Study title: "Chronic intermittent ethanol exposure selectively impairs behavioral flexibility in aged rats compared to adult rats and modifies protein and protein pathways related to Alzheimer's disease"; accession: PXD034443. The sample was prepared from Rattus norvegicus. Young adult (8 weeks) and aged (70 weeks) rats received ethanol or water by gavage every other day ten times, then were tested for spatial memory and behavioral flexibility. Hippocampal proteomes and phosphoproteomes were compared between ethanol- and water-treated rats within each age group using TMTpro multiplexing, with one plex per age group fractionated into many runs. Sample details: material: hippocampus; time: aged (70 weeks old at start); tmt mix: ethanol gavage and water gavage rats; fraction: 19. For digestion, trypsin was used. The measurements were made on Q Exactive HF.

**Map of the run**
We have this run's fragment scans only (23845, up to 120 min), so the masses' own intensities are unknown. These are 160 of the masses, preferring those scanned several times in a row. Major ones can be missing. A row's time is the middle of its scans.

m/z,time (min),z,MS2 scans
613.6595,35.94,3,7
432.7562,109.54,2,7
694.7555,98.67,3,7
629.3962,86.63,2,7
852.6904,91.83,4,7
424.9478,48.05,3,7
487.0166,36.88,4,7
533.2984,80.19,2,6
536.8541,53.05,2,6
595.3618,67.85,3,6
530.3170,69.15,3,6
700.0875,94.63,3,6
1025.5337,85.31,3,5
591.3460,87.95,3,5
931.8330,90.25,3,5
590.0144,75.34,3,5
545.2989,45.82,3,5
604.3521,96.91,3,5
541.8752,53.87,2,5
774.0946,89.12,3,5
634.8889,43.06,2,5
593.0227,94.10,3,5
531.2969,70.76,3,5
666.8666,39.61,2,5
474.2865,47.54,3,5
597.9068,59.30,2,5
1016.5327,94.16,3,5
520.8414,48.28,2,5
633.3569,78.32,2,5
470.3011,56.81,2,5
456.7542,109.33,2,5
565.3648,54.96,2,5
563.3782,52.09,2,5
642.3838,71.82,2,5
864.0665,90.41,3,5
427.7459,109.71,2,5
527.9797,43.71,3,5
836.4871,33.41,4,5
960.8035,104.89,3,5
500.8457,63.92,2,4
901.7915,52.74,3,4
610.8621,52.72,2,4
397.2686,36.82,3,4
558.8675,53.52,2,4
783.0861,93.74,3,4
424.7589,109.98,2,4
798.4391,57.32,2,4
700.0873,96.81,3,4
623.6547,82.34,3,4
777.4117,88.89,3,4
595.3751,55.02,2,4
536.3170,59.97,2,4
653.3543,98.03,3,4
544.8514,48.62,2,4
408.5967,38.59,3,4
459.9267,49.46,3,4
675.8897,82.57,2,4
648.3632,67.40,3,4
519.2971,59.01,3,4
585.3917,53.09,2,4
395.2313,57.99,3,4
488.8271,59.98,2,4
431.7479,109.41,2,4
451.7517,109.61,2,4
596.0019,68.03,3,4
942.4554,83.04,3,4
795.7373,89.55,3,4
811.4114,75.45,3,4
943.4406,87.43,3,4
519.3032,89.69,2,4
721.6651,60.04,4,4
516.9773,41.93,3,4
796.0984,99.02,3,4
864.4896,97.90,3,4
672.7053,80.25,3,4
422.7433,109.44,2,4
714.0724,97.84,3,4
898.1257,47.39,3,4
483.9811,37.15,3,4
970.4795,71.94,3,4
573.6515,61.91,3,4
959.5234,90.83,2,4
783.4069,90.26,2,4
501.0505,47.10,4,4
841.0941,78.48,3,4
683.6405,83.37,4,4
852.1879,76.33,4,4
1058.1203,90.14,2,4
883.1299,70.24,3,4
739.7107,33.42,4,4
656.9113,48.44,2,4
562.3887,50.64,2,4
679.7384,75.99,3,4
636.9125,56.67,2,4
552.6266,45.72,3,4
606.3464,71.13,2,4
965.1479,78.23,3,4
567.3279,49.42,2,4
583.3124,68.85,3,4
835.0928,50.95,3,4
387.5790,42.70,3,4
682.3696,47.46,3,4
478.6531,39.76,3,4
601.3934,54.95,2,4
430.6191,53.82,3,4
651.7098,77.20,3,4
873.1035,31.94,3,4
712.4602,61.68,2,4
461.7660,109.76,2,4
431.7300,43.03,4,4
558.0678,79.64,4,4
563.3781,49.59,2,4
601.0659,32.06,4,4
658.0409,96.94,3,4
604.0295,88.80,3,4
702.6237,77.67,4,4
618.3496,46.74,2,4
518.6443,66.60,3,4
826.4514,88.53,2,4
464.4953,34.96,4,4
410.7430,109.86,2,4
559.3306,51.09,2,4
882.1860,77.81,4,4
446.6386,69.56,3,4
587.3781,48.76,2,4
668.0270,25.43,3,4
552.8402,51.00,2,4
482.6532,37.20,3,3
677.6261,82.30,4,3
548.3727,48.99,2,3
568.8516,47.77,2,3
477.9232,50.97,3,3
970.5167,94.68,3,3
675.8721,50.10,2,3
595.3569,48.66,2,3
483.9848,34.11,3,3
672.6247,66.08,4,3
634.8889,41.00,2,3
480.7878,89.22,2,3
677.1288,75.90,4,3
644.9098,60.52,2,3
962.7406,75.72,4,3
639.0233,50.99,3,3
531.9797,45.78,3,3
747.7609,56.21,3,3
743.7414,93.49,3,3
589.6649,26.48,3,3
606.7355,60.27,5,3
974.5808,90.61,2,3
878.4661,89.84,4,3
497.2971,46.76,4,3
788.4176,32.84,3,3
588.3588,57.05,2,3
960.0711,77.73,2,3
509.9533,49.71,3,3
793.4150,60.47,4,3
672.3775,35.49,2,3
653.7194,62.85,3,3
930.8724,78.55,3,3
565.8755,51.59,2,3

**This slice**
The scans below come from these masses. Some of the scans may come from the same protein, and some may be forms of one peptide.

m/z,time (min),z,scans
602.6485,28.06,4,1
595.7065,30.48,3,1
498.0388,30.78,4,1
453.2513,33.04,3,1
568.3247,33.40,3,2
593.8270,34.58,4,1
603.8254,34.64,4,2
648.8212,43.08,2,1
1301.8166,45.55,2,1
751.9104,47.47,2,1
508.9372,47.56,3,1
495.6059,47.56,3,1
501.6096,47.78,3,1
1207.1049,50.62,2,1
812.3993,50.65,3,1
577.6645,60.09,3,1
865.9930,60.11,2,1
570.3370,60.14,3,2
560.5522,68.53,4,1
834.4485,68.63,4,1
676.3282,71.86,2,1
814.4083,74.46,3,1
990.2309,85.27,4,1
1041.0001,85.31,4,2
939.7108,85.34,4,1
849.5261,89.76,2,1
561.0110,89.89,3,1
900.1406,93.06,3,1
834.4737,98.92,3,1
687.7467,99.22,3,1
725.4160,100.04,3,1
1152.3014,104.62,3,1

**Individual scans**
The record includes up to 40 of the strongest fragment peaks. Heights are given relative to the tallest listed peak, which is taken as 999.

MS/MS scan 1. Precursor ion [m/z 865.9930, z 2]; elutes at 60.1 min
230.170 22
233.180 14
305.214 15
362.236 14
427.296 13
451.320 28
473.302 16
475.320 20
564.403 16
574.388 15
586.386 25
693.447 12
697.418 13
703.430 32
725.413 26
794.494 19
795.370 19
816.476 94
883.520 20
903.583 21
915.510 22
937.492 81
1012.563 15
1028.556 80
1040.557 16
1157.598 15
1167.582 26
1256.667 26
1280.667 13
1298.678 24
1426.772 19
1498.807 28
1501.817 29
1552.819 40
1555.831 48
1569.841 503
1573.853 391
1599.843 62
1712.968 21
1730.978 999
Sequence: (+304.21)-GIVEPDTEIK(+304.21) with a sodium ion in place of a proton (+21.982 Da); the site is not settled 0.40; something unlisted 0.60
Peaks accounted for: 451.320 [y1+], 564.403 [y2+], 693.447 [y3+], 794.494 [y4+], 1028.556 [y6+], 1157.598 [y7+], 1256.667 [y8+], 362.236 [b1+], 475.320 [b2+], 574.388 [b3+], 703.430 [b4+], 937.492 [b6+], 1167.582 [b8+], 1280.667 [b9+], 1730.978 [precursor+], 305.214 [tag ion]

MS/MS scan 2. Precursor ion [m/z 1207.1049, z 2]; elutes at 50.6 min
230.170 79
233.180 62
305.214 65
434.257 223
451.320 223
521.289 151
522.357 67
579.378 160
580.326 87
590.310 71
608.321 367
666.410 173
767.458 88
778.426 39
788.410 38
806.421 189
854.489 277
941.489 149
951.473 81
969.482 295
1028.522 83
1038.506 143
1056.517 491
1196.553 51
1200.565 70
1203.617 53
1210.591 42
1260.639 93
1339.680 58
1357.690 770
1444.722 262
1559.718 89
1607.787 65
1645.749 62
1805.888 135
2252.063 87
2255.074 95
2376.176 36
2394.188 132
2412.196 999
Sequence: (+304.21)-ESSPTYSPGFSDSTSGAK(+304.21) 0.99
Peaks accounted for: 451.320 [y1+], 522.357 [y2+], 579.378 [y3+], 666.410 [y4+], 767.458 [y5+], 854.489 [y6+], 1203.617 [y9+], 1260.639 [y10+], 1357.690 [y11+], 1444.722 [y12+], 1607.787 [y13+], 1805.888 [y15+], 434.257 [b1+], 521.289 [b2+], 608.321 [b3+], 806.421 [b5+], 969.482 [b6+], 1056.517 [b7+], 1210.591 [b9+], 1559.718 [b12+], 1339.680 [y11-H2O+], 590.310 [b3-H2O+], 788.410 [b5-H2O+], 951.473 [b6-H2O+], 1038.506 [b7-H2O+], 580.326 [a3+], 778.426 [a5+], 941.489 [a6+], 1028.522 [a7+], 305.214 [tag ion]

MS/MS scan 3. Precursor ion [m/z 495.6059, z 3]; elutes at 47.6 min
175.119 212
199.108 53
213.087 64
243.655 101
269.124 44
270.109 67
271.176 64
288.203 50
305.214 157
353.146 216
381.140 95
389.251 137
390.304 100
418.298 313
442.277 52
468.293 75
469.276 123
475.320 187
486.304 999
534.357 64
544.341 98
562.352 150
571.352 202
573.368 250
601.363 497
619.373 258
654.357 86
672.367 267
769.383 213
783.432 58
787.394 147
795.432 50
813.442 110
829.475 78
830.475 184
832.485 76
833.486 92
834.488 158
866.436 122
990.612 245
Sequence: no confident match

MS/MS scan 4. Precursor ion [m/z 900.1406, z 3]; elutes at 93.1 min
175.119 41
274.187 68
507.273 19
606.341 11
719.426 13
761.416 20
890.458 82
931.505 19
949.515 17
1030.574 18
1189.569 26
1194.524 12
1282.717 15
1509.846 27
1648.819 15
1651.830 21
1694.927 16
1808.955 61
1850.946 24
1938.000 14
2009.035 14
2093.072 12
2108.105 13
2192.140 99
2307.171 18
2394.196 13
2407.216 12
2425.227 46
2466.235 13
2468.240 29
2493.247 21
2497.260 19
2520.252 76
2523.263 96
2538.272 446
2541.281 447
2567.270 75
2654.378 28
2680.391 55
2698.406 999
Sequence: no reliable match

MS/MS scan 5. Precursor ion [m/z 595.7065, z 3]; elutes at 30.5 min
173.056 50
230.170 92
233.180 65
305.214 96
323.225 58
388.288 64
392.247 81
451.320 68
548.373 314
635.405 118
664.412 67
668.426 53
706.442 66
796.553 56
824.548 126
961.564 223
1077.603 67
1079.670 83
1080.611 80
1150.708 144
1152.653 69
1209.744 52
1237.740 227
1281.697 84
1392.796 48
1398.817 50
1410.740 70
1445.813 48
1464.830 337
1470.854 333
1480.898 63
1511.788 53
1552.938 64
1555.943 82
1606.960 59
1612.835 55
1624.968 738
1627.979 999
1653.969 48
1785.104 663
Sequence: (+304.21)-SK(+304.21)PSAASPK(+304.21) 0.99
Peaks accounted for: 451.320 [y1+], 548.373 [y2+], 635.405 [y3+], 706.442 [y4+], 961.564 [y7+], 392.247 [b1+], 824.548 [b2+], 1079.670 [b5+], 1150.708 [b6+], 1237.740 [b7+], 796.553 [a2+], 1209.744 [a7+], 1785.104 [precursor+], 305.214 [tag ion]

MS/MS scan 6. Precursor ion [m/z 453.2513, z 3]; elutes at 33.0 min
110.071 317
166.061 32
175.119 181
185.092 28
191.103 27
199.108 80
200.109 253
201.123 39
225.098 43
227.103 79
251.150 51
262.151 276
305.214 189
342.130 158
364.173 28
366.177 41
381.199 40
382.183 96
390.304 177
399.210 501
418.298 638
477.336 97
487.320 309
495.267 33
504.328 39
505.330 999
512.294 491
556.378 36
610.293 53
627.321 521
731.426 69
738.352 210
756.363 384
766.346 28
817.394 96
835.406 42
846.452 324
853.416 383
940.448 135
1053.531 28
Sequence: (+304.21)-LSPEDIHSR 0.99
Peaks accounted for: 175.119 [y1+], 262.151 [y2+], 399.210 [y3+], 200.109 [y3++], 512.294 [y4+], 627.321 [y5+], 756.363 [y6+], 853.416 [y7+], 940.448 [y8+], 418.298 [b1+], 505.330 [b2+], 731.426 [b4+], 846.452 [b5+], 381.199 [y3-H2O+], 382.183 [y3-NH3+], 191.103 [y3-H2O++], 495.267 [y4-NH3+], 610.293 [y5-NH3+], 738.352 [y6-H2O+], 835.406 [y7-H2O+], 487.320 [b2-H2O+], 390.304 [a1+], 477.336 [a2+], 185.092 [int. SP], 199.108 [int. PE-CO], 225.098 [int. HS], 227.103 [int. PE], 251.150 [int. IH], 342.130 [int. PED], 366.177 [int. DIH], 110.071 [imm(H)], 305.214 [tag ion]

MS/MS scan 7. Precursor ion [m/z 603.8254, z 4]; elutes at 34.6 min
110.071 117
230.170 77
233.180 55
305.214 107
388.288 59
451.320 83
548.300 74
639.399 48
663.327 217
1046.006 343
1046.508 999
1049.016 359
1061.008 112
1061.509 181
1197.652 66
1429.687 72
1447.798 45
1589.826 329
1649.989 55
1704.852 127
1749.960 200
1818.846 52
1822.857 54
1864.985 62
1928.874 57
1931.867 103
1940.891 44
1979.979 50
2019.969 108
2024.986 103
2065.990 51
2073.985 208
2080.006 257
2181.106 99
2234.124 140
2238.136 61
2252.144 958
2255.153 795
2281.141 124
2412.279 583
Sequence: (+304.21)-QDDLGK(+304.21)GGNEESTK(+304.21), carrying a sodium ion in place of a proton (+21.982 Da) at an undetermined site 0.40; something unlisted 0.60
Peaks accounted for: 451.320 [y1+], 639.399 [y3+], 1749.960 [y11+], 1864.985 [y12+], 548.300 [b2+], 663.327 [b3+], 2412.279 [precursor+], 305.214 [tag ion]

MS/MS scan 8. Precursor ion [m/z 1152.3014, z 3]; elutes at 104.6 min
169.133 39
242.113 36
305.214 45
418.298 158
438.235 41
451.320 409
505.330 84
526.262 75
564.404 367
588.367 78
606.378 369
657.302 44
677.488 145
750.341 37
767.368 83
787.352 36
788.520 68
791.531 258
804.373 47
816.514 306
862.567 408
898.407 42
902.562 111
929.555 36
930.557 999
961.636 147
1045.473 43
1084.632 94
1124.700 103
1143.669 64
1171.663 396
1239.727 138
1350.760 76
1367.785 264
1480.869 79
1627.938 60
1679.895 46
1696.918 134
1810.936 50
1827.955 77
Sequence: (+304.21)-ISTPLNPGSPVSNQMFIQDYVANLLK(+304.21) 0.99
Peaks accounted for: 451.320 [y1+], 564.404 [y2+], 677.488 [y3+], 791.531 [y4+], 862.567 [y5+], 961.636 [y6+], 1124.700 [y7+], 1239.727 [y8+], 1480.869 [y10+], 1627.938 [y11+], 418.298 [b1+], 505.330 [b2+], 606.378 [b3+], 816.514 [b5+], 930.557 [b6+], 1084.632 [b8+], 1171.663 [b9+], 1367.785 [b11+], 1696.918 [b14+], 1827.955 [b15+], 588.367 [b3-H2O+], 1350.760 [b11-NH3+], 1679.895 [b14-NH3+], 1810.936 [b15-NH3+], 788.520 [a5+], 902.562 [a6+], 1143.669 [a9+], 242.113 [int. PGS], 438.235 [int. PGSPV], 526.262 [int. PVSNQ], 657.302 [int. PVSNQM], 305.214 [tag ion]

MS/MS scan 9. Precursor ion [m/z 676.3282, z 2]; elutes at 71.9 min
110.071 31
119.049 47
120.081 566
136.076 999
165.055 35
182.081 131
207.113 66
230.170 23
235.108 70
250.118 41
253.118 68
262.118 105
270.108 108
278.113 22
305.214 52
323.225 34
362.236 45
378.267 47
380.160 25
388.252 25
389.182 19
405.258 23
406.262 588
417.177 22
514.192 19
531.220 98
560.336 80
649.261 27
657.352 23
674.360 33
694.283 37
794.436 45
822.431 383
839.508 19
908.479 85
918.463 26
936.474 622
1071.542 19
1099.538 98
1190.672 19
Sequence: (+304.21)-TPGDFNYAY 0.99
Peaks accounted for: 182.081 [y1+], 253.118 [y2+], 406.262 [b1+], 560.336 [b3+], 822.431 [b5+], 936.474 [b6+], 1099.538 [b7+], 235.108 [y2-H2O+], 657.352 [b4-H2O+], 918.463 [b6-H2O+], 378.267 [a1+], 794.436 [a5+], 908.479 [a6+], 1071.542 [a7+], 250.118 [int. NY-CO], 262.118 [int. FN], 270.108 [int. PGD], 278.113 [int. NY], 417.177 [int. PGDF], 531.220 [int. PGDFN], 694.283 [int. PGDFNY], 120.081 [imm(F)], 136.076 [imm(Y)], 305.214 [tag ion]

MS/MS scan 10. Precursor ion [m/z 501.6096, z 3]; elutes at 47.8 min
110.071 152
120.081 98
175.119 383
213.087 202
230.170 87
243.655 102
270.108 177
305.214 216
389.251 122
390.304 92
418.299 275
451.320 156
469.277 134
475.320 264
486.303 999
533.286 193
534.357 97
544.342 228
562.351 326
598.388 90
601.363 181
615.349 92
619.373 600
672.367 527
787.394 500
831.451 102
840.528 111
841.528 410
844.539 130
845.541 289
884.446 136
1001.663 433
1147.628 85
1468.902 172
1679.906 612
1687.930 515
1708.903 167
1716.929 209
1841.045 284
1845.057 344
Sequence: (+304.21)-LGSGPDGEPTIR 0.99
Peaks accounted for: 175.119 [y1+], 389.251 [y3+], 486.303 [y4+], 243.655 [y4++], 615.349 [y5+], 672.367 [y6+], 787.394 [y7+], 884.446 [y8+], 418.299 [b1+], 475.320 [b2+], 562.351 [b3+], 619.373 [b4+], 831.451 [b6+], 469.277 [y4-NH3+], 544.342 [b3-H2O+], 601.363 [b4-H2O+], 390.304 [a1+], 534.357 [a3+], 213.087 [int. PD], 270.108 [int. GPD], 305.214 [tag ion]

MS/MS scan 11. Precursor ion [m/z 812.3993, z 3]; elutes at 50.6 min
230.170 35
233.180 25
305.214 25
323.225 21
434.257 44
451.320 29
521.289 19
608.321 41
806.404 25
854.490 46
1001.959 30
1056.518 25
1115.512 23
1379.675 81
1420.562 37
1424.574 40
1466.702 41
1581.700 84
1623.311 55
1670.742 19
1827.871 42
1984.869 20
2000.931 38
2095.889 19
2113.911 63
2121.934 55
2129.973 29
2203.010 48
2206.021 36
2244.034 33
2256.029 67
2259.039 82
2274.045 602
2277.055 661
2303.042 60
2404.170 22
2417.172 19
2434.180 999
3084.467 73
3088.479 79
Sequence: (+304.21)-ESSPTYSPGFSDSTSGAK(+304.21) + a sodium ion in place of a proton (+21.982 Da) (site open) 0.40; something unlisted 0.60
Peaks accounted for: 451.320 [y1+], 854.490 [y6+], 1379.675 [y11+], 1466.702 [y12+], 1827.871 [y15+], 434.257 [b1+], 521.289 [b2+], 608.321 [b3+], 1056.518 [b7+], 1581.700 [b12+], 1984.869 [b17+], 305.214 [tag ion]

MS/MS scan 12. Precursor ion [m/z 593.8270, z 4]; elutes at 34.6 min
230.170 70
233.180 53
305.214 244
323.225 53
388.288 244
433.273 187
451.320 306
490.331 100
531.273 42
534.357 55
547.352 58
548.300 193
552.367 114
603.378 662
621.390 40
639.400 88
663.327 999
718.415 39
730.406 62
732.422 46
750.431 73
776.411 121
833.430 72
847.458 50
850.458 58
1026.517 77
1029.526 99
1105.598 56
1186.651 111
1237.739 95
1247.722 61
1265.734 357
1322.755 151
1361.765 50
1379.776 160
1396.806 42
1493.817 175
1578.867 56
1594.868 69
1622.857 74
Sequence: (+304.21)-QDDLGK(+304.21)GGNEE(-18.01)STK(+304.21) 0.70; (+304.21)-QDDLGK(+304.21)GGNEES(-18.01)TK(+304.21) 0.15; (+304.21)-QDDLGK(+304.21)GGNEEST(-18.01)K(+304.21) 0.05
The doubt is over which residue is modified.
Peaks accounted for (best match): 451.320 [y1+], 552.367 [y2+], 639.400 [y3+], 750.431 [y4+], 433.273 [b1+], 548.300 [b2+], 663.327 [b3+], 776.411 [b4+], 833.430 [b5+], 1265.734 [b6+], 1322.755 [b7+], 1379.776 [b8+], 1493.817 [b9+], 1622.857 [b10+], 534.357 [y2-H2O+], 621.390 [y3-H2O+], 732.422 [y4-H2O+], 1578.867 [y10-H2O+], 531.273 [b2-NH3+], 1247.722 [b6-H2O+], 1361.765 [b8-H2O+], 1237.739 [a6+], 1594.868 [a10+], 1186.651 [precursor++], 490.331 [int. GK(+304.21)], 547.352 [int. GK(+304.21)G], 305.214 [tag ion]

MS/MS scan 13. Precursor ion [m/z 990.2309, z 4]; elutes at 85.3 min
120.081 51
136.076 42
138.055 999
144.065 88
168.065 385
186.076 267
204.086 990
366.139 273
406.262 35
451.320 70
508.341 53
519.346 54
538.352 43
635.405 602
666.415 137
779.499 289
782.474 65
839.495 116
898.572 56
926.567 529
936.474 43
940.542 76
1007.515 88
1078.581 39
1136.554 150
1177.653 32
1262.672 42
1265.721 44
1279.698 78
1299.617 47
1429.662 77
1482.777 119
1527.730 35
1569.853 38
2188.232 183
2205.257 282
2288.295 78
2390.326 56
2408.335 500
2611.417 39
Sequence: (+304.21)-TLFLFPNQTGFPSK(+304.21) with an N-glycan of about 1753 Da, composition not settled 0.90
Peaks accounted for: 451.320 [y1+], 538.352 [y2+], 635.405 [y3+], 782.474 [y4+], 839.495 [y5+], 940.542 [y6+], 1279.698 [y9+], 406.262 [b1+], 519.346 [b2+], 666.415 [b3+], 779.499 [b4+], 926.567 [b5+], 1265.721 [b8+], 1262.672 [y9-NH3+], 898.572 [a5+], 138.055 [oxonium HexNAc fragment], 144.065 [oxonium HexNAc fragment], 168.065 [oxonium HexNAc-2H2O], 186.076 [oxonium HexNAc-H2O], 204.086 [oxonium HexNAc], 366.139 [oxonium HexHexNAc], 2205.257 [Y0+], 2408.335 [Y1+], 2611.417 [Y2+], 120.081 [imm(F)]

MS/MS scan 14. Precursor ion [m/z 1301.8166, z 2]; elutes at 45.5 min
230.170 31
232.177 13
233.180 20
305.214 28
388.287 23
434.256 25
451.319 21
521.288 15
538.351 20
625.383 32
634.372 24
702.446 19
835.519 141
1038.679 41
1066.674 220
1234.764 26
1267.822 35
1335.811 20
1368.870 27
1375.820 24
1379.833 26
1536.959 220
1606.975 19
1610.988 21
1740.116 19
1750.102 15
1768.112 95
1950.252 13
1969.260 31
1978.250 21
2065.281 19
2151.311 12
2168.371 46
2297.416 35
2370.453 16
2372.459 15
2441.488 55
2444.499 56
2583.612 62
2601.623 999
Sequence: (+304.21)-ESLK(+304.21)PATK(+304.21)PLSSK(+304.21) 0.99
Peaks accounted for: 451.319 [y1+], 538.351 [y2+], 625.383 [y3+], 835.519 [y5+], 1267.822 [y6+], 1368.870 [y7+], 1536.959 [y9+], 1969.260 [y10+], 434.256 [b1+], 521.288 [b2+], 634.372 [b3+], 1066.674 [b4+], 1234.764 [b6+], 1335.811 [b7+], 1768.112 [b8+], 1978.250 [b10+], 2065.281 [b11+], 1750.102 [b8-H2O+], 1038.679 [a4+], 1740.116 [a8+], 1950.252 [a10+], 702.446 [int. K(+304.21)PAT], 305.214 [tag ion]

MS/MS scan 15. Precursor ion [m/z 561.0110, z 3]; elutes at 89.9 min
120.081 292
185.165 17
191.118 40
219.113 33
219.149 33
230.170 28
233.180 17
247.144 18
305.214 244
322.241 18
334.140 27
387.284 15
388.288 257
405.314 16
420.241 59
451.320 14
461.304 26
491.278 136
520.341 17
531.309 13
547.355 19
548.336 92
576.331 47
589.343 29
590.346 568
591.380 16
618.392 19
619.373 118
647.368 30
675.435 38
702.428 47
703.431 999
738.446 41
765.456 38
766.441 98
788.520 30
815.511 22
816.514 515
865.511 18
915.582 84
Sequence: (+304.21)-DAVLLVFAN(-17.03)K(+304.21) 0.75; something unlisted 0.25
Peaks accounted for: 451.320 [y1+], 548.336 [y2+], 619.373 [y3+], 766.441 [y4+], 865.511 [y5+], 420.241 [b1+], 491.278 [b2+], 590.346 [b3+], 703.431 [b4+], 816.514 [b5+], 915.582 [b6+], 531.309 [y2-NH3+], 675.435 [a4+], 788.520 [a5+], 191.118 [int. FA-CO], 219.113 [int. FA], 219.149 [int. VF-CO], 247.144 [int. VF], 120.081 [imm(F)], 305.214 [tag ion]

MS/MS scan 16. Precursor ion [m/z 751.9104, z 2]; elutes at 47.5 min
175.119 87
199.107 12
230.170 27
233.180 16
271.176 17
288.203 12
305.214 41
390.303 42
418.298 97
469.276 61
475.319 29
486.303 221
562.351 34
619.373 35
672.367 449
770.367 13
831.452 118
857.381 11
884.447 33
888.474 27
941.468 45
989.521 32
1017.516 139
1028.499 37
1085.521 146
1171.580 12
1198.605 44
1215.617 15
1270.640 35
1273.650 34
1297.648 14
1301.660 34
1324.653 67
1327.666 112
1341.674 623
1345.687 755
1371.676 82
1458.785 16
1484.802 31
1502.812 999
The same neutral mass as scan 10, in a different charge state and at about the same time. Shared peaks include that scan's b2+, b3+, b4+, b6+, y1+, y4+, y6+ and y8+.
Sequence: (+304.21)-LGSGPDGEPTIR 0.99
Peaks accounted for: 175.119 [y1+], 288.203 [y2+], 486.303 [y4+], 672.367 [y6+], 884.447 [y8+], 941.468 [y9+], 1028.499 [y10+], 1085.521 [y11+], 418.298 [b1+], 475.319 [b2+], 562.351 [b3+], 619.373 [b4+], 831.452 [b6+], 888.474 [b7+], 1017.516 [b8+], 1215.617 [b10+], 271.176 [y2-NH3+], 469.276 [y4-NH3+], 770.367 [y7-NH3+], 390.303 [a1+], 989.521 [a8+], 1502.812 [precursor+], 305.214 [tag ion]

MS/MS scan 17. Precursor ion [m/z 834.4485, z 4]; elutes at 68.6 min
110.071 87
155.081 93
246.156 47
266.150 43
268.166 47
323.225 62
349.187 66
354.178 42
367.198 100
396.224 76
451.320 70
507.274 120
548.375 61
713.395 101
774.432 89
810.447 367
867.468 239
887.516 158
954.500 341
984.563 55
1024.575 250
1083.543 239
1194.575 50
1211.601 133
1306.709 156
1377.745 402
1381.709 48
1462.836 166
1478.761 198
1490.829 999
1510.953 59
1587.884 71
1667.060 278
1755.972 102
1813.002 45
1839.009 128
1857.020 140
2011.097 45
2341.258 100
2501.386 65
Sequence: (+304.21)-SDPAVLHPGQALPPATPGLQESGPPLQEAR 0.99
Peaks accounted for: 246.156 [y2+], 713.395 [y6+], 810.447 [y7+], 867.468 [y8+], 954.500 [y9+], 1083.543 [y10+], 1211.601 [y11+], 1381.709 [y13+], 1478.761 [y14+], 507.274 [b2+], 774.432 [b5+], 887.516 [b6+], 1024.575 [b7+], 1306.709 [b10+], 1377.745 [b11+], 1490.829 [b12+], 1587.884 [b13+], 1755.972 [b15+], 1857.020 [b16+], 2011.097 [b18+], 1194.575 [y11-NH3+], 1839.009 [b16-H2O+], 1462.836 [a12+], 155.081 [int. PG], 266.150 [int. PPA], 268.166 [int. PAV], 354.178 [int. PGQA], 367.198 [int. PPAT], 396.224 [int. PGLQ], 110.071 [imm(H)]

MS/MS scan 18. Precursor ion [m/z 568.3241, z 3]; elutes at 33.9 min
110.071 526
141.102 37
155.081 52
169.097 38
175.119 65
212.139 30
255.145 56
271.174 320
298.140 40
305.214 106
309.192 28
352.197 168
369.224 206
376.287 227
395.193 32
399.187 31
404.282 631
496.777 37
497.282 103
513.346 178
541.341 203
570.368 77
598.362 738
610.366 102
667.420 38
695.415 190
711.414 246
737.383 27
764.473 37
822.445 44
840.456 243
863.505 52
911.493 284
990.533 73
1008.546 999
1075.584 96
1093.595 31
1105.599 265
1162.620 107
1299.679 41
Sequence: (+304.21)-VHGPPAETLQPPR 0.99
Peaks accounted for: 175.119 [y1+], 369.224 [y3+], 497.282 [y4+], 610.366 [y5+], 711.414 [y6+], 840.456 [y7+], 911.493 [y8+], 1008.546 [y9+], 1105.599 [y10+], 1162.620 [y11+], 1299.679 [y12+], 404.282 [b1+], 541.341 [b2+], 271.174 [b2++], 598.362 [b3+], 695.415 [b4+], 863.505 [b6+], 496.777 [b7++], 1093.595 [b8+], 255.145 [y2-NH3+], 352.197 [y3-NH3+], 822.445 [y7-H2O+], 990.533 [y9-H2O+], 1075.584 [b8-H2O+], 376.287 [a1+], 513.346 [a2+], 570.368 [a3+], 667.420 [a4+], 141.102 [int. PA-CO], 155.081 [int. GP], 169.097 [int. PA], 298.140 [int. PAE], 395.193 [int. PPAE], 399.187 [int. PAET], 110.071 [imm(H)], 305.214 [tag ion]

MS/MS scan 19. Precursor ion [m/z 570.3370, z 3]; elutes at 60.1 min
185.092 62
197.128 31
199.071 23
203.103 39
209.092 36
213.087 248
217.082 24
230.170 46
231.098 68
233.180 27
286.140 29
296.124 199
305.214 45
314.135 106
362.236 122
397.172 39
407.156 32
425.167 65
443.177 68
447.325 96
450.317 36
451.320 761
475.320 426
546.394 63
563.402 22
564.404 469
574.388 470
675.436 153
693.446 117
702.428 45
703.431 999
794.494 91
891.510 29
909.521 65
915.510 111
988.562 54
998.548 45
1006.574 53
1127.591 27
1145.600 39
Sequence: (+304.21)-GIVEPDTEIK(+304.21) 0.99
Peaks accounted for: 451.320 [y1+], 564.404 [y2+], 693.446 [y3+], 794.494 [y4+], 909.521 [y5+], 1006.574 [y6+], 362.236 [b1+], 475.320 [b2+], 574.388 [b3+], 703.431 [b4+], 915.510 [b6+], 1145.600 [b8+], 675.436 [y3-H2O+], 891.510 [y5-H2O+], 988.562 [y6-H2O+], 998.548 [b7-H2O+], 1127.591 [b8-H2O+], 447.325 [a2+], 546.394 [a3+], 185.092 [int. PD-CO], 199.071 [int. DT-H2O], 203.103 [int. TE-CO], 213.087 [int. PD], 217.082 [int. DT], 231.098 [int. TE], 296.124 [int. PDT-H2O], 314.135 [int. PDT], 443.177 [int. EPDT], 305.214 [tag ion]

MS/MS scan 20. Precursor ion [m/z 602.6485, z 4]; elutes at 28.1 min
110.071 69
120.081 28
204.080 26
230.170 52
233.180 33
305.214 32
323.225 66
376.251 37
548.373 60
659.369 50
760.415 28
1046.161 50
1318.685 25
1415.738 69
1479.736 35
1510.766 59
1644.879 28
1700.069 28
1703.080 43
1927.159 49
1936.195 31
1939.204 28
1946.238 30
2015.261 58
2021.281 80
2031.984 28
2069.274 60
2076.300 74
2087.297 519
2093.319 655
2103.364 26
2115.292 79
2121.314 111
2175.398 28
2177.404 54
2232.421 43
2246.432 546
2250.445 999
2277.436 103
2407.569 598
Sequence: (+304.21)-K(+304.21)K(+304.21)EEK(+304.21)PK(+304.21) 0.50; (+304.21)-EK(+304.21)EK(+304.21)K(+304.21)PK(+304.21) 0.05; something unlisted 0.45
The fragments do not clearly separate these candidates.
Peaks accounted for (best match): 548.373 [y2+], 2407.569 [precursor+], 305.214 [tag ion]

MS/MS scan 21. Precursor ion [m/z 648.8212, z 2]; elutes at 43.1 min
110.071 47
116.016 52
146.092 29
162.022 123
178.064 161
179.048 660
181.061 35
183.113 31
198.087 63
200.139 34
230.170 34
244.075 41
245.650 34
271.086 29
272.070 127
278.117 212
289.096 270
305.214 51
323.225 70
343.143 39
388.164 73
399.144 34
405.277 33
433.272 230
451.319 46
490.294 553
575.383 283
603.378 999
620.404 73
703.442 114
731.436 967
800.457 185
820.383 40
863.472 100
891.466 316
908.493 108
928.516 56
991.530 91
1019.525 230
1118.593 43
Sequence: (+304.21)-QGLQC(+57.02)QVC(+57.02) 0.99
Peaks accounted for: 179.048 [y1+], 278.117 [y2+], 433.272 [b1+], 490.294 [b2+], 603.378 [b3+], 731.436 [b4+], 891.466 [b5+], 1019.525 [b6+], 1118.593 [b7+], 388.164 [y3-H2O+], 405.277 [a1+], 575.383 [a3+], 703.442 [a4+], 863.472 [a5+], 991.530 [a6+], 289.096 [int. QC(+57.02)], 305.214 [tag ion]

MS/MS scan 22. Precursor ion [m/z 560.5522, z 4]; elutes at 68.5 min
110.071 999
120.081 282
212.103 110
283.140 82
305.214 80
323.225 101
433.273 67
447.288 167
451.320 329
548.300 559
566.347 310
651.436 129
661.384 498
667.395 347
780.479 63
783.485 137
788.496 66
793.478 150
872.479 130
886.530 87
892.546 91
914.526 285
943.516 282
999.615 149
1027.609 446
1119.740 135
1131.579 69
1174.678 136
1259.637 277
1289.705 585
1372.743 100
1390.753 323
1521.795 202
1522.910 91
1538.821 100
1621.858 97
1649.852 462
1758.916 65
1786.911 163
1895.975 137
Sequence: (+304.21)-QDLPNAMNAAEITDK(+304.21) 0.99
Peaks accounted for: 451.320 [y1+], 566.347 [y2+], 667.395 [y3+], 780.479 [y4+], 433.273 [b1+], 548.300 [b2+], 661.384 [b3+], 872.479 [b5+], 943.516 [b6+], 1259.637 [b9+], 283.140 [int. PNA], 305.214 [tag ion]

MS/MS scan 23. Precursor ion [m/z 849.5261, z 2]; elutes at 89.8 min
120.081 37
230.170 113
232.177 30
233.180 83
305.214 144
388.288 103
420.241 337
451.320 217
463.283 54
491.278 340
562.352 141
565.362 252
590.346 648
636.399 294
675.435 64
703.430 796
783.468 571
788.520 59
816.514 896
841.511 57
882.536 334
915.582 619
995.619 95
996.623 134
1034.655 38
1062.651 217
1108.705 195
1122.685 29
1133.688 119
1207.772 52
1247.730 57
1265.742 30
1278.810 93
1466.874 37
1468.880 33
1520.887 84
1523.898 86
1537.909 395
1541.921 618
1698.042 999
Sequence: (+304.21)-DAVLLVFANK(+304.21) 0.99
Peaks accounted for: 451.320 [y1+], 565.362 [y2+], 636.399 [y3+], 783.468 [y4+], 882.536 [y5+], 995.619 [y6+], 1108.705 [y7+], 1207.772 [y8+], 1278.810 [y9+], 420.241 [b1+], 491.278 [b2+], 590.346 [b3+], 703.430 [b4+], 816.514 [b5+], 915.582 [b6+], 1062.651 [b7+], 1133.688 [b8+], 1247.730 [b9+], 463.283 [a2+], 562.352 [a3+], 675.435 [a4+], 788.520 [a5+], 1034.655 [a7+], 1698.042 [precursor+], 120.081 [imm(F)], 305.214 [tag ion]

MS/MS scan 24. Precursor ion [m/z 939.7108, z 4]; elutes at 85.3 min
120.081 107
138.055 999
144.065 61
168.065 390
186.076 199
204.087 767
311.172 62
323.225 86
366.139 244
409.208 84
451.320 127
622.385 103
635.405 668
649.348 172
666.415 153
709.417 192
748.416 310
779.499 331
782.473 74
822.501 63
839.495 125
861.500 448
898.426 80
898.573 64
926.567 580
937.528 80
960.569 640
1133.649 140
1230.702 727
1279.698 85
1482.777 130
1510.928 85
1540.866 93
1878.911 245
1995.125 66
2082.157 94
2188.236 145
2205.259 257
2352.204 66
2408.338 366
Sequence: (+304.21)-TLFLFPNQTGFPSK(+304.21) with an N-glycan of about 1550 Da, composition not settled, taking the precursor as the M+1 isotope peak 0.90
Peaks accounted for: 451.320 [y1+], 635.405 [y3+], 782.473 [y4+], 839.495 [y5+], 1279.698 [y9+], 666.415 [b3+], 779.499 [b4+], 926.567 [b5+], 898.573 [a5+], 138.055 [oxonium HexNAc fragment], 144.065 [oxonium HexNAc fragment], 168.065 [oxonium HexNAc-2H2O], 186.076 [oxonium HexNAc-H2O], 204.087 [oxonium HexNAc], 366.139 [oxonium HexHexNAc], 2205.259 [Y0+], 2408.338 [Y1+], 120.081 [imm(F)]

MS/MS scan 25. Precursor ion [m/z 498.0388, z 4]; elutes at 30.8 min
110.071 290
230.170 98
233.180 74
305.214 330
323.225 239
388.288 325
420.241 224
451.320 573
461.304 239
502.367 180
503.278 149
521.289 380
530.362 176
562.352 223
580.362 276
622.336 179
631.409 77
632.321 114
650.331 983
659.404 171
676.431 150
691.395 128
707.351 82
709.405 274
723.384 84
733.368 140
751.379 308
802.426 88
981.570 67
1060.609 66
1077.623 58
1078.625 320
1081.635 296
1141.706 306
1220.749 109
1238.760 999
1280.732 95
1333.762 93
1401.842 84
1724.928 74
Sequence: (+304.21)-DTETPK(+304.21)EEK(+304.21) 0.99
Peaks accounted for: 451.320 [y1+], 580.362 [y2+], 709.405 [y3+], 1141.706 [y4+], 1238.760 [y5+], 420.241 [b1+], 521.289 [b2+], 650.331 [b3+], 751.379 [b4+], 1280.732 [b6+], 562.352 [y2-H2O+], 691.395 [y3-H2O+], 1220.749 [y5-H2O+], 503.278 [b2-H2O+], 632.321 [b3-H2O+], 733.368 [b4-H2O+], 622.336 [a3+], 723.384 [a4+], 502.367 [int. PK(+304.21)-CO], 530.362 [int. PK(+304.21)], 631.409 [int. TPK(+304.21)], 659.404 [int. PK(+304.21)E], 305.214 [tag ion]

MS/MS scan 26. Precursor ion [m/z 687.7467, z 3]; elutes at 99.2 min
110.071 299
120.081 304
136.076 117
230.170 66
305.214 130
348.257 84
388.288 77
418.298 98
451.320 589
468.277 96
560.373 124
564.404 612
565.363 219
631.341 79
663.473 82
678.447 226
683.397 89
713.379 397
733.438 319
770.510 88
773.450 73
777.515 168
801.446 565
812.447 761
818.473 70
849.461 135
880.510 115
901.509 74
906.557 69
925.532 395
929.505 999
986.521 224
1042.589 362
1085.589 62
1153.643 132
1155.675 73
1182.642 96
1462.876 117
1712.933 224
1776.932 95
Sequence: (+304.21)-YYGLQILENVIK(+304.21) 0.99
Peaks accounted for: 451.320 [y1+], 564.404 [y2+], 663.473 [y3+], 777.515 [y4+], 906.557 [y5+], 468.277 [b1+], 631.341 [b2+], 801.446 [b4+], 929.505 [b5+], 1042.589 [b6+], 1155.675 [b7+], 773.450 [a4+], 901.509 [a5+], 136.076 [imm(Y)], 305.214 [tag ion]
Probably mixed in: (+304.21)-SGTYVLIDMVLNK(+304.21)/3 at m/z 687.73, with 565.363 [y2+], 678.447 [y3+], 713.379 [b4+], 812.447 [b5+], 925.532 [b6+], 1153.643 [b8+]

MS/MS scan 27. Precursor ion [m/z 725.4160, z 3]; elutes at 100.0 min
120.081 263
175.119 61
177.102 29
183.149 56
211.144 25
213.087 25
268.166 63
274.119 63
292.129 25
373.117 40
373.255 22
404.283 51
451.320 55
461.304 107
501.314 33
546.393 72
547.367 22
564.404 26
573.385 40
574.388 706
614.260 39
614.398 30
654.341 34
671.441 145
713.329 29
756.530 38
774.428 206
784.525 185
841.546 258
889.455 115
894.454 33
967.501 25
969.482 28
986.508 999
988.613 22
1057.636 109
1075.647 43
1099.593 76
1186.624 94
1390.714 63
Sequence: (+304.21)-VGLPIGFSLPDC(+57.02)LQVVR 0.99
Peaks accounted for: 175.119 [y1+], 373.255 [y3+], 501.314 [y4+], 614.398 [y5+], 774.428 [y6+], 889.455 [y7+], 986.508 [y8+], 1099.593 [y9+], 1186.624 [y10+], 1390.714 [y12+], 404.283 [b1+], 461.304 [b2+], 574.388 [b3+], 671.441 [b4+], 784.525 [b5+], 841.546 [b6+], 988.613 [b7+], 1075.647 [b8+], 969.482 [y8-NH3+], 1057.636 [b8-H2O+], 546.393 [a3+], 756.530 [a5+], 183.149 [int. LP-CO], 211.144 [int. LP], 213.087 [int. PD], 268.166 [int. GLP], 274.119 [int. GFS-H2O], 292.129 [int. GFS], 373.117 [int. PDC(+57.02)], 614.260 [int. PDC(+57.02)LQ], 713.329 [int. PDC(+57.02)LQV], 120.081 [imm(F)]

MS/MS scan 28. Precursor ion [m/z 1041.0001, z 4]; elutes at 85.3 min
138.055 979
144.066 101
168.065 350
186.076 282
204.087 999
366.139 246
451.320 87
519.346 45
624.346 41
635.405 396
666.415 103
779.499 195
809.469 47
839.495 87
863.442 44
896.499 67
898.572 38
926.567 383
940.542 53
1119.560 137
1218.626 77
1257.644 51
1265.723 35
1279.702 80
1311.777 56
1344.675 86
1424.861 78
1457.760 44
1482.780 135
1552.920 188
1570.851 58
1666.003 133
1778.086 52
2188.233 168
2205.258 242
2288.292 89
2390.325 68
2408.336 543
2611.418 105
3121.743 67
Sequence: (+304.21)-TLFLFPNQTGFPSK(+304.21) plus an N-glycan near 1956 Da; its composition is open 0.90
Peaks accounted for: 451.320 [y1+], 635.405 [y3+], 839.495 [y5+], 940.542 [y6+], 1279.702 [y9+], 519.346 [b2+], 666.415 [b3+], 779.499 [b4+], 926.567 [b5+], 1265.723 [b8+], 1570.851 [b11+], 898.572 [a5+], 138.055 [oxonium HexNAc fragment], 144.066 [oxonium HexNAc fragment], 168.065 [oxonium HexNAc-2H2O], 186.076 [oxonium HexNAc-H2O], 204.087 [oxonium HexNAc], 366.139 [oxonium HexHexNAc], 2205.258 [Y0+], 2408.336 [Y1+], 2611.418 [Y2+]

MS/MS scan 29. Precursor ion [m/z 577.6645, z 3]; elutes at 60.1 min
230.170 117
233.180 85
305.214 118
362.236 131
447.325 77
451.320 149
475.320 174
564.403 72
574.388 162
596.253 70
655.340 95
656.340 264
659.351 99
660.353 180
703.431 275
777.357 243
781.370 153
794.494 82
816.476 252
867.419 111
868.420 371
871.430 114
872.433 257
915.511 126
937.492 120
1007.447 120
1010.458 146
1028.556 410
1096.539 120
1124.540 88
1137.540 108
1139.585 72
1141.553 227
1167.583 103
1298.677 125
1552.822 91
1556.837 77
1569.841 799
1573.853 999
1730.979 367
Relative to scan 19, the neutral mass is about 21.98 Da heavier. The peaks in common include scan 19's b1+, b2+, b3+, b4+, b6+, y1+ and y2+. Shifted by that mass: that scan's b8+ to 1167.583, y4+ to 816.476, y6+ to 1028.556.
Sequence: (+304.21)-GIVEPDTEIK(+304.21) + a sodium ion in place of a proton (+21.982 Da) (site open) 0.90
Peaks accounted for: 451.320 [y1+], 564.403 [y2+], 816.476 [y4+], 1028.556 [y6+], 362.236 [b1+], 475.320 [b2+], 574.388 [b3+], 703.431 [b4+], 915.511 [b6+], 1167.583 [b8+], 1139.585 [y7-H2O+], 447.325 [a2+], 1730.979 [precursor+], 305.214 [tag ion]

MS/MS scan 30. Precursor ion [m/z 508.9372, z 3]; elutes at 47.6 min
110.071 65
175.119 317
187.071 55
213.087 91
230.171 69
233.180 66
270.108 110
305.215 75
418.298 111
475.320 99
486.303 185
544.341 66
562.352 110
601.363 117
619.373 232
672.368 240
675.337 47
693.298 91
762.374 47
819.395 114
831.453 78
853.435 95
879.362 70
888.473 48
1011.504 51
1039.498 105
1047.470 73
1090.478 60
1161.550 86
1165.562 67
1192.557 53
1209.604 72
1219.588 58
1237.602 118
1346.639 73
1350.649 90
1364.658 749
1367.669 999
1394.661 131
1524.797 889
Against scan 10, this peptide measures about 21.98 Da heavier. Shared peaks include scan 10's b1+, b2+, b3+, b4+, b6+, y1+ and y4+.
Sequence: (+304.21)-LGSGPDGEPTIR with a sodium ion in place of a proton (+21.982 Da); the site is not settled 0.90
Peaks accounted for: 175.119 [y1+], 486.303 [y4+], 418.298 [b1+], 475.320 [b2+], 562.352 [b3+], 619.373 [b4+], 831.453 [b6+], 888.473 [b7+], 1039.498 [b8+], 1237.602 [b10+], 1090.478 [y11-NH3+], 544.341 [b3-H2O+], 601.363 [b4-H2O+], 1219.588 [b10-H2O+], 1011.504 [a8+], 1209.604 [a10+], 1524.797 [precursor+], 270.108 [int. GPD], 305.215 [tag ion]

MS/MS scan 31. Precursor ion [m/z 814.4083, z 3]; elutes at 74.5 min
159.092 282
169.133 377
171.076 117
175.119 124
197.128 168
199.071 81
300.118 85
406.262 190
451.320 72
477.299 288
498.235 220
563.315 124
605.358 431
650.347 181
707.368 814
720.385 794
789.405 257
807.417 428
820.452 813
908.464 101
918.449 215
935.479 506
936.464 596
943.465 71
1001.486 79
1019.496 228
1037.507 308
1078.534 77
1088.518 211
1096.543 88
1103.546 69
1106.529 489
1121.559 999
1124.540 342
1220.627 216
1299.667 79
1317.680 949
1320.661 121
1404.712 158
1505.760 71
Sequence: (+304.21)-TAQDSETSPVWDLGSSSLTR 0.99
Peaks accounted for: 175.119 [y1+], 563.315 [y5+], 650.347 [y6+], 707.368 [y7+], 820.452 [y8+], 935.479 [y9+], 1121.559 [y10+], 1220.627 [y11+], 1317.680 [y12+], 1404.712 [y13+], 1505.760 [y14+], 406.262 [b1+], 477.299 [b2+], 605.358 [b3+], 720.385 [b4+], 807.417 [b5+], 936.464 [b6+], 1037.507 [b7+], 1124.540 [b8+], 1320.661 [b10+], 1103.546 [y10-H2O+], 1299.667 [y12-H2O+], 789.405 [b5-H2O+], 918.449 [b6-H2O+], 1019.496 [b7-H2O+], 1106.529 [b8-H2O+], 908.464 [a6+], 1096.543 [a8+], 169.133 [int. PV-CO], 197.128 [int. PV], 498.235 [int. PVWD], 159.092 [imm(W)]

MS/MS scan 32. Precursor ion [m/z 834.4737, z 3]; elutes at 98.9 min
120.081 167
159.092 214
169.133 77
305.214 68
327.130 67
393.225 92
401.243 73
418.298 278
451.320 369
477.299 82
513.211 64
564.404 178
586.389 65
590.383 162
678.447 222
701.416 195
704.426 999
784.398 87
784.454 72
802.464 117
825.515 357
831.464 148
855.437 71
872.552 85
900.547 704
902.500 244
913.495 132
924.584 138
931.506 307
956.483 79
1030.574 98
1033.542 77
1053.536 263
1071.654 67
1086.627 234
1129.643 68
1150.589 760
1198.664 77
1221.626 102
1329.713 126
Sequence: (+304.21)-ATLNPVWNETFVFNLK(+304.21) 0.99
Peaks accounted for: 451.320 [y1+], 564.404 [y2+], 678.447 [y3+], 825.515 [y4+], 924.584 [y5+], 1071.654 [y6+], 477.299 [b2+], 590.383 [b3+], 704.426 [b4+], 900.547 [b6+], 1086.627 [b7+], 1329.713 [b9+], 784.454 [b5-NH3+], 872.552 [a6+], 120.081 [imm(F)], 159.092 [imm(W)], 305.214 [tag ion]

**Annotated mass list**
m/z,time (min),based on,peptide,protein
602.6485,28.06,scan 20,(+304.21)-K(+304.21)K(+304.21)EEK(+304.21)PK(+304.21) (uncertain),"Map1b (or a close relative), if the peptide is right"
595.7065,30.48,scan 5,(+304.21)-SK(+304.21)PSAASPK(+304.21),Map1b
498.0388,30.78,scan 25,(+304.21)-DTETPK(+304.21)EEK(+304.21),Bcan
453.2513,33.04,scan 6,(+304.21)-LSPEDIHSR,Sirpa
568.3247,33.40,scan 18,(+304.21)-VHGPPAETLQPPR,a variant or close relative of Bcan
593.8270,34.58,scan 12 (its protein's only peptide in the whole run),(+304.21)-QDDLGK(+304.21)GGNEE(-18.01)STK(+304.21) (site uncertain),Sod1 (rests on one peptide)
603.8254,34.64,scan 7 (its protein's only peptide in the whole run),"(+304.21)-QDDLGK(+304.21)GGNEESTK(+304.21) and a sodium ion in place of a proton (+21.982 Da), position not fixed by the fragments (only a guess)","Sod1, if the peptide is right (rests on one peptide)"
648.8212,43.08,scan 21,(+304.21)-QGLQC(+57.02)QVC(+57.02),Prkcg
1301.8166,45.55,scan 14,(+304.21)-ESLK(+304.21)PATK(+304.21)PLSSK(+304.21),Map1b
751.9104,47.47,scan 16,(+304.21)-LGSGPDGEPTIR,Prkcg
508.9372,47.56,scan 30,"(+304.21)-LGSGPDGEPTIR and a sodium ion in place of a proton (+21.982 Da), position not fixed by the fragments",Prkcg
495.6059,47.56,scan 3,no label,-
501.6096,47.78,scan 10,(+304.21)-LGSGPDGEPTIR,Prkcg
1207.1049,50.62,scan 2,(+304.21)-ESSPTYSPGFSDSTSGAK(+304.21),Map1b
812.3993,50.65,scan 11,(+304.21)-ESSPTYSPGFSDSTSGAK(+304.21) with a sodium ion in place of a proton (+21.982 Da) (unlocalised) (only a guess),"Map1b, if the peptide is right"
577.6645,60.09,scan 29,"(+304.21)-GIVEPDTEIK(+304.21) and a sodium ion in place of a proton (+21.982 Da), position not fixed by the fragments",Sirpa
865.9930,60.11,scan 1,"(+304.21)-GIVEPDTEIK(+304.21) and a sodium ion in place of a proton (+21.982 Da), position not fixed by the fragments (only a guess)","Sirpa, if the peptide is right"
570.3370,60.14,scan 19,(+304.21)-GIVEPDTEIK(+304.21),Sirpa
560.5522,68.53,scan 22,(+304.21)-QDLPNAMNAAEITDK(+304.21),Arf1 (or a close relative)
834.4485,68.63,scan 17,(+304.21)-SDPAVLHPGQALPPATPGLQESGPPLQEAR,Sec16a
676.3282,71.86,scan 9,(+304.21)-TPGDFNYAY,Map1b
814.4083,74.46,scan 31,(+304.21)-TAQDSETSPVWDLGSSSLTR,Sec16a
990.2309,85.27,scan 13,(+304.21)-TLFLFPNQTGFPSK(+304.21) carrying about 1753 Da of N-glycan of unsettled composition,Bcan
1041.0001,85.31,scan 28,(+304.21)-TLFLFPNQTGFPSK(+304.21) carrying about 1956 Da of N-glycan of unsettled composition,Bcan
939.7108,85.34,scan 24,"(+304.21)-TLFLFPNQTGFPSK(+304.21) plus an N-glycan near 1550 Da; its composition is open, taking the precursor as the M+1 isotope peak",Bcan
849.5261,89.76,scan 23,(+304.21)-DAVLLVFANK(+304.21),Arf1 (or a close relative)
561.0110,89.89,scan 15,(+304.21)-DAVLLVFAN(-17.03)K(+304.21) (uncertain),"Arf1 (or a close relative), if the peptide is right"
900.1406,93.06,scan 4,no label,-
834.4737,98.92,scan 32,(+304.21)-ATLNPVWNETFVFNLK(+304.21),Prkcg
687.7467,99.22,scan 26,(+304.21)-YYGLQILENVIK(+304.21),Xpo1
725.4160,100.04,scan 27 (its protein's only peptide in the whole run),(+304.21)-VGLPIGFSLPDC(+57.02)LQVVR,Ubap1 (rests on one peptide)
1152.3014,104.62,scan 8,(+304.21)-ISTPLNPGSPVSNQMFIQDYVANLLK(+304.21),Xpo1

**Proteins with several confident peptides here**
- Scans 2, 5, 9 and 14: 4 peptides of Microtubule-associated protein 1B (Map1b, P15205). These scans cover residues 543-555, 1784-1801, 1857-1865 and 2258-2266 of its 2461 residues. Scans 11 and 20 may belong here too.
- Scans 6, 19 and 29: 2 peptides of Tyrosine-protein phosphatase non-receptor type substrate 1 (Sirpa, P97710). These scans cover residues 128-137 and 218-226 of its 509 residues. Scan 1 may belong here too.
- Scans 8 and 26: 2 peptides of Exportin-1 (Xpo1, Q80U96). These scans cover residues 77-88 and 958-983 of its 1071 residues.
- Scans 10, 16, 21, 30 and 32: 3 peptides of Protein kinase C gamma type (Prkcg, P63319). These scans cover residues 62-69, 217-232 and 598-609 of its 697 residues.
- Scans 13, 18, 24, 25 and 28: 3 peptides of Brevican core protein (Bcan, P55068) or of its close relatives.
- Scans 17 and 31: 2 peptides of Protein transport protein sec16 (Sec16a, A0A8I5ZTA3). These scans cover residues 2001-2030 and 2067-2086 of its 2366 residues.
- Scans 22 and 23: 2 peptides of ADP-ribosylation factor 1 (Arf1, P84079). These scans cover residues 118-142 of its 181 residues. Each could also come from a close relative. Scan 15 may belong here too.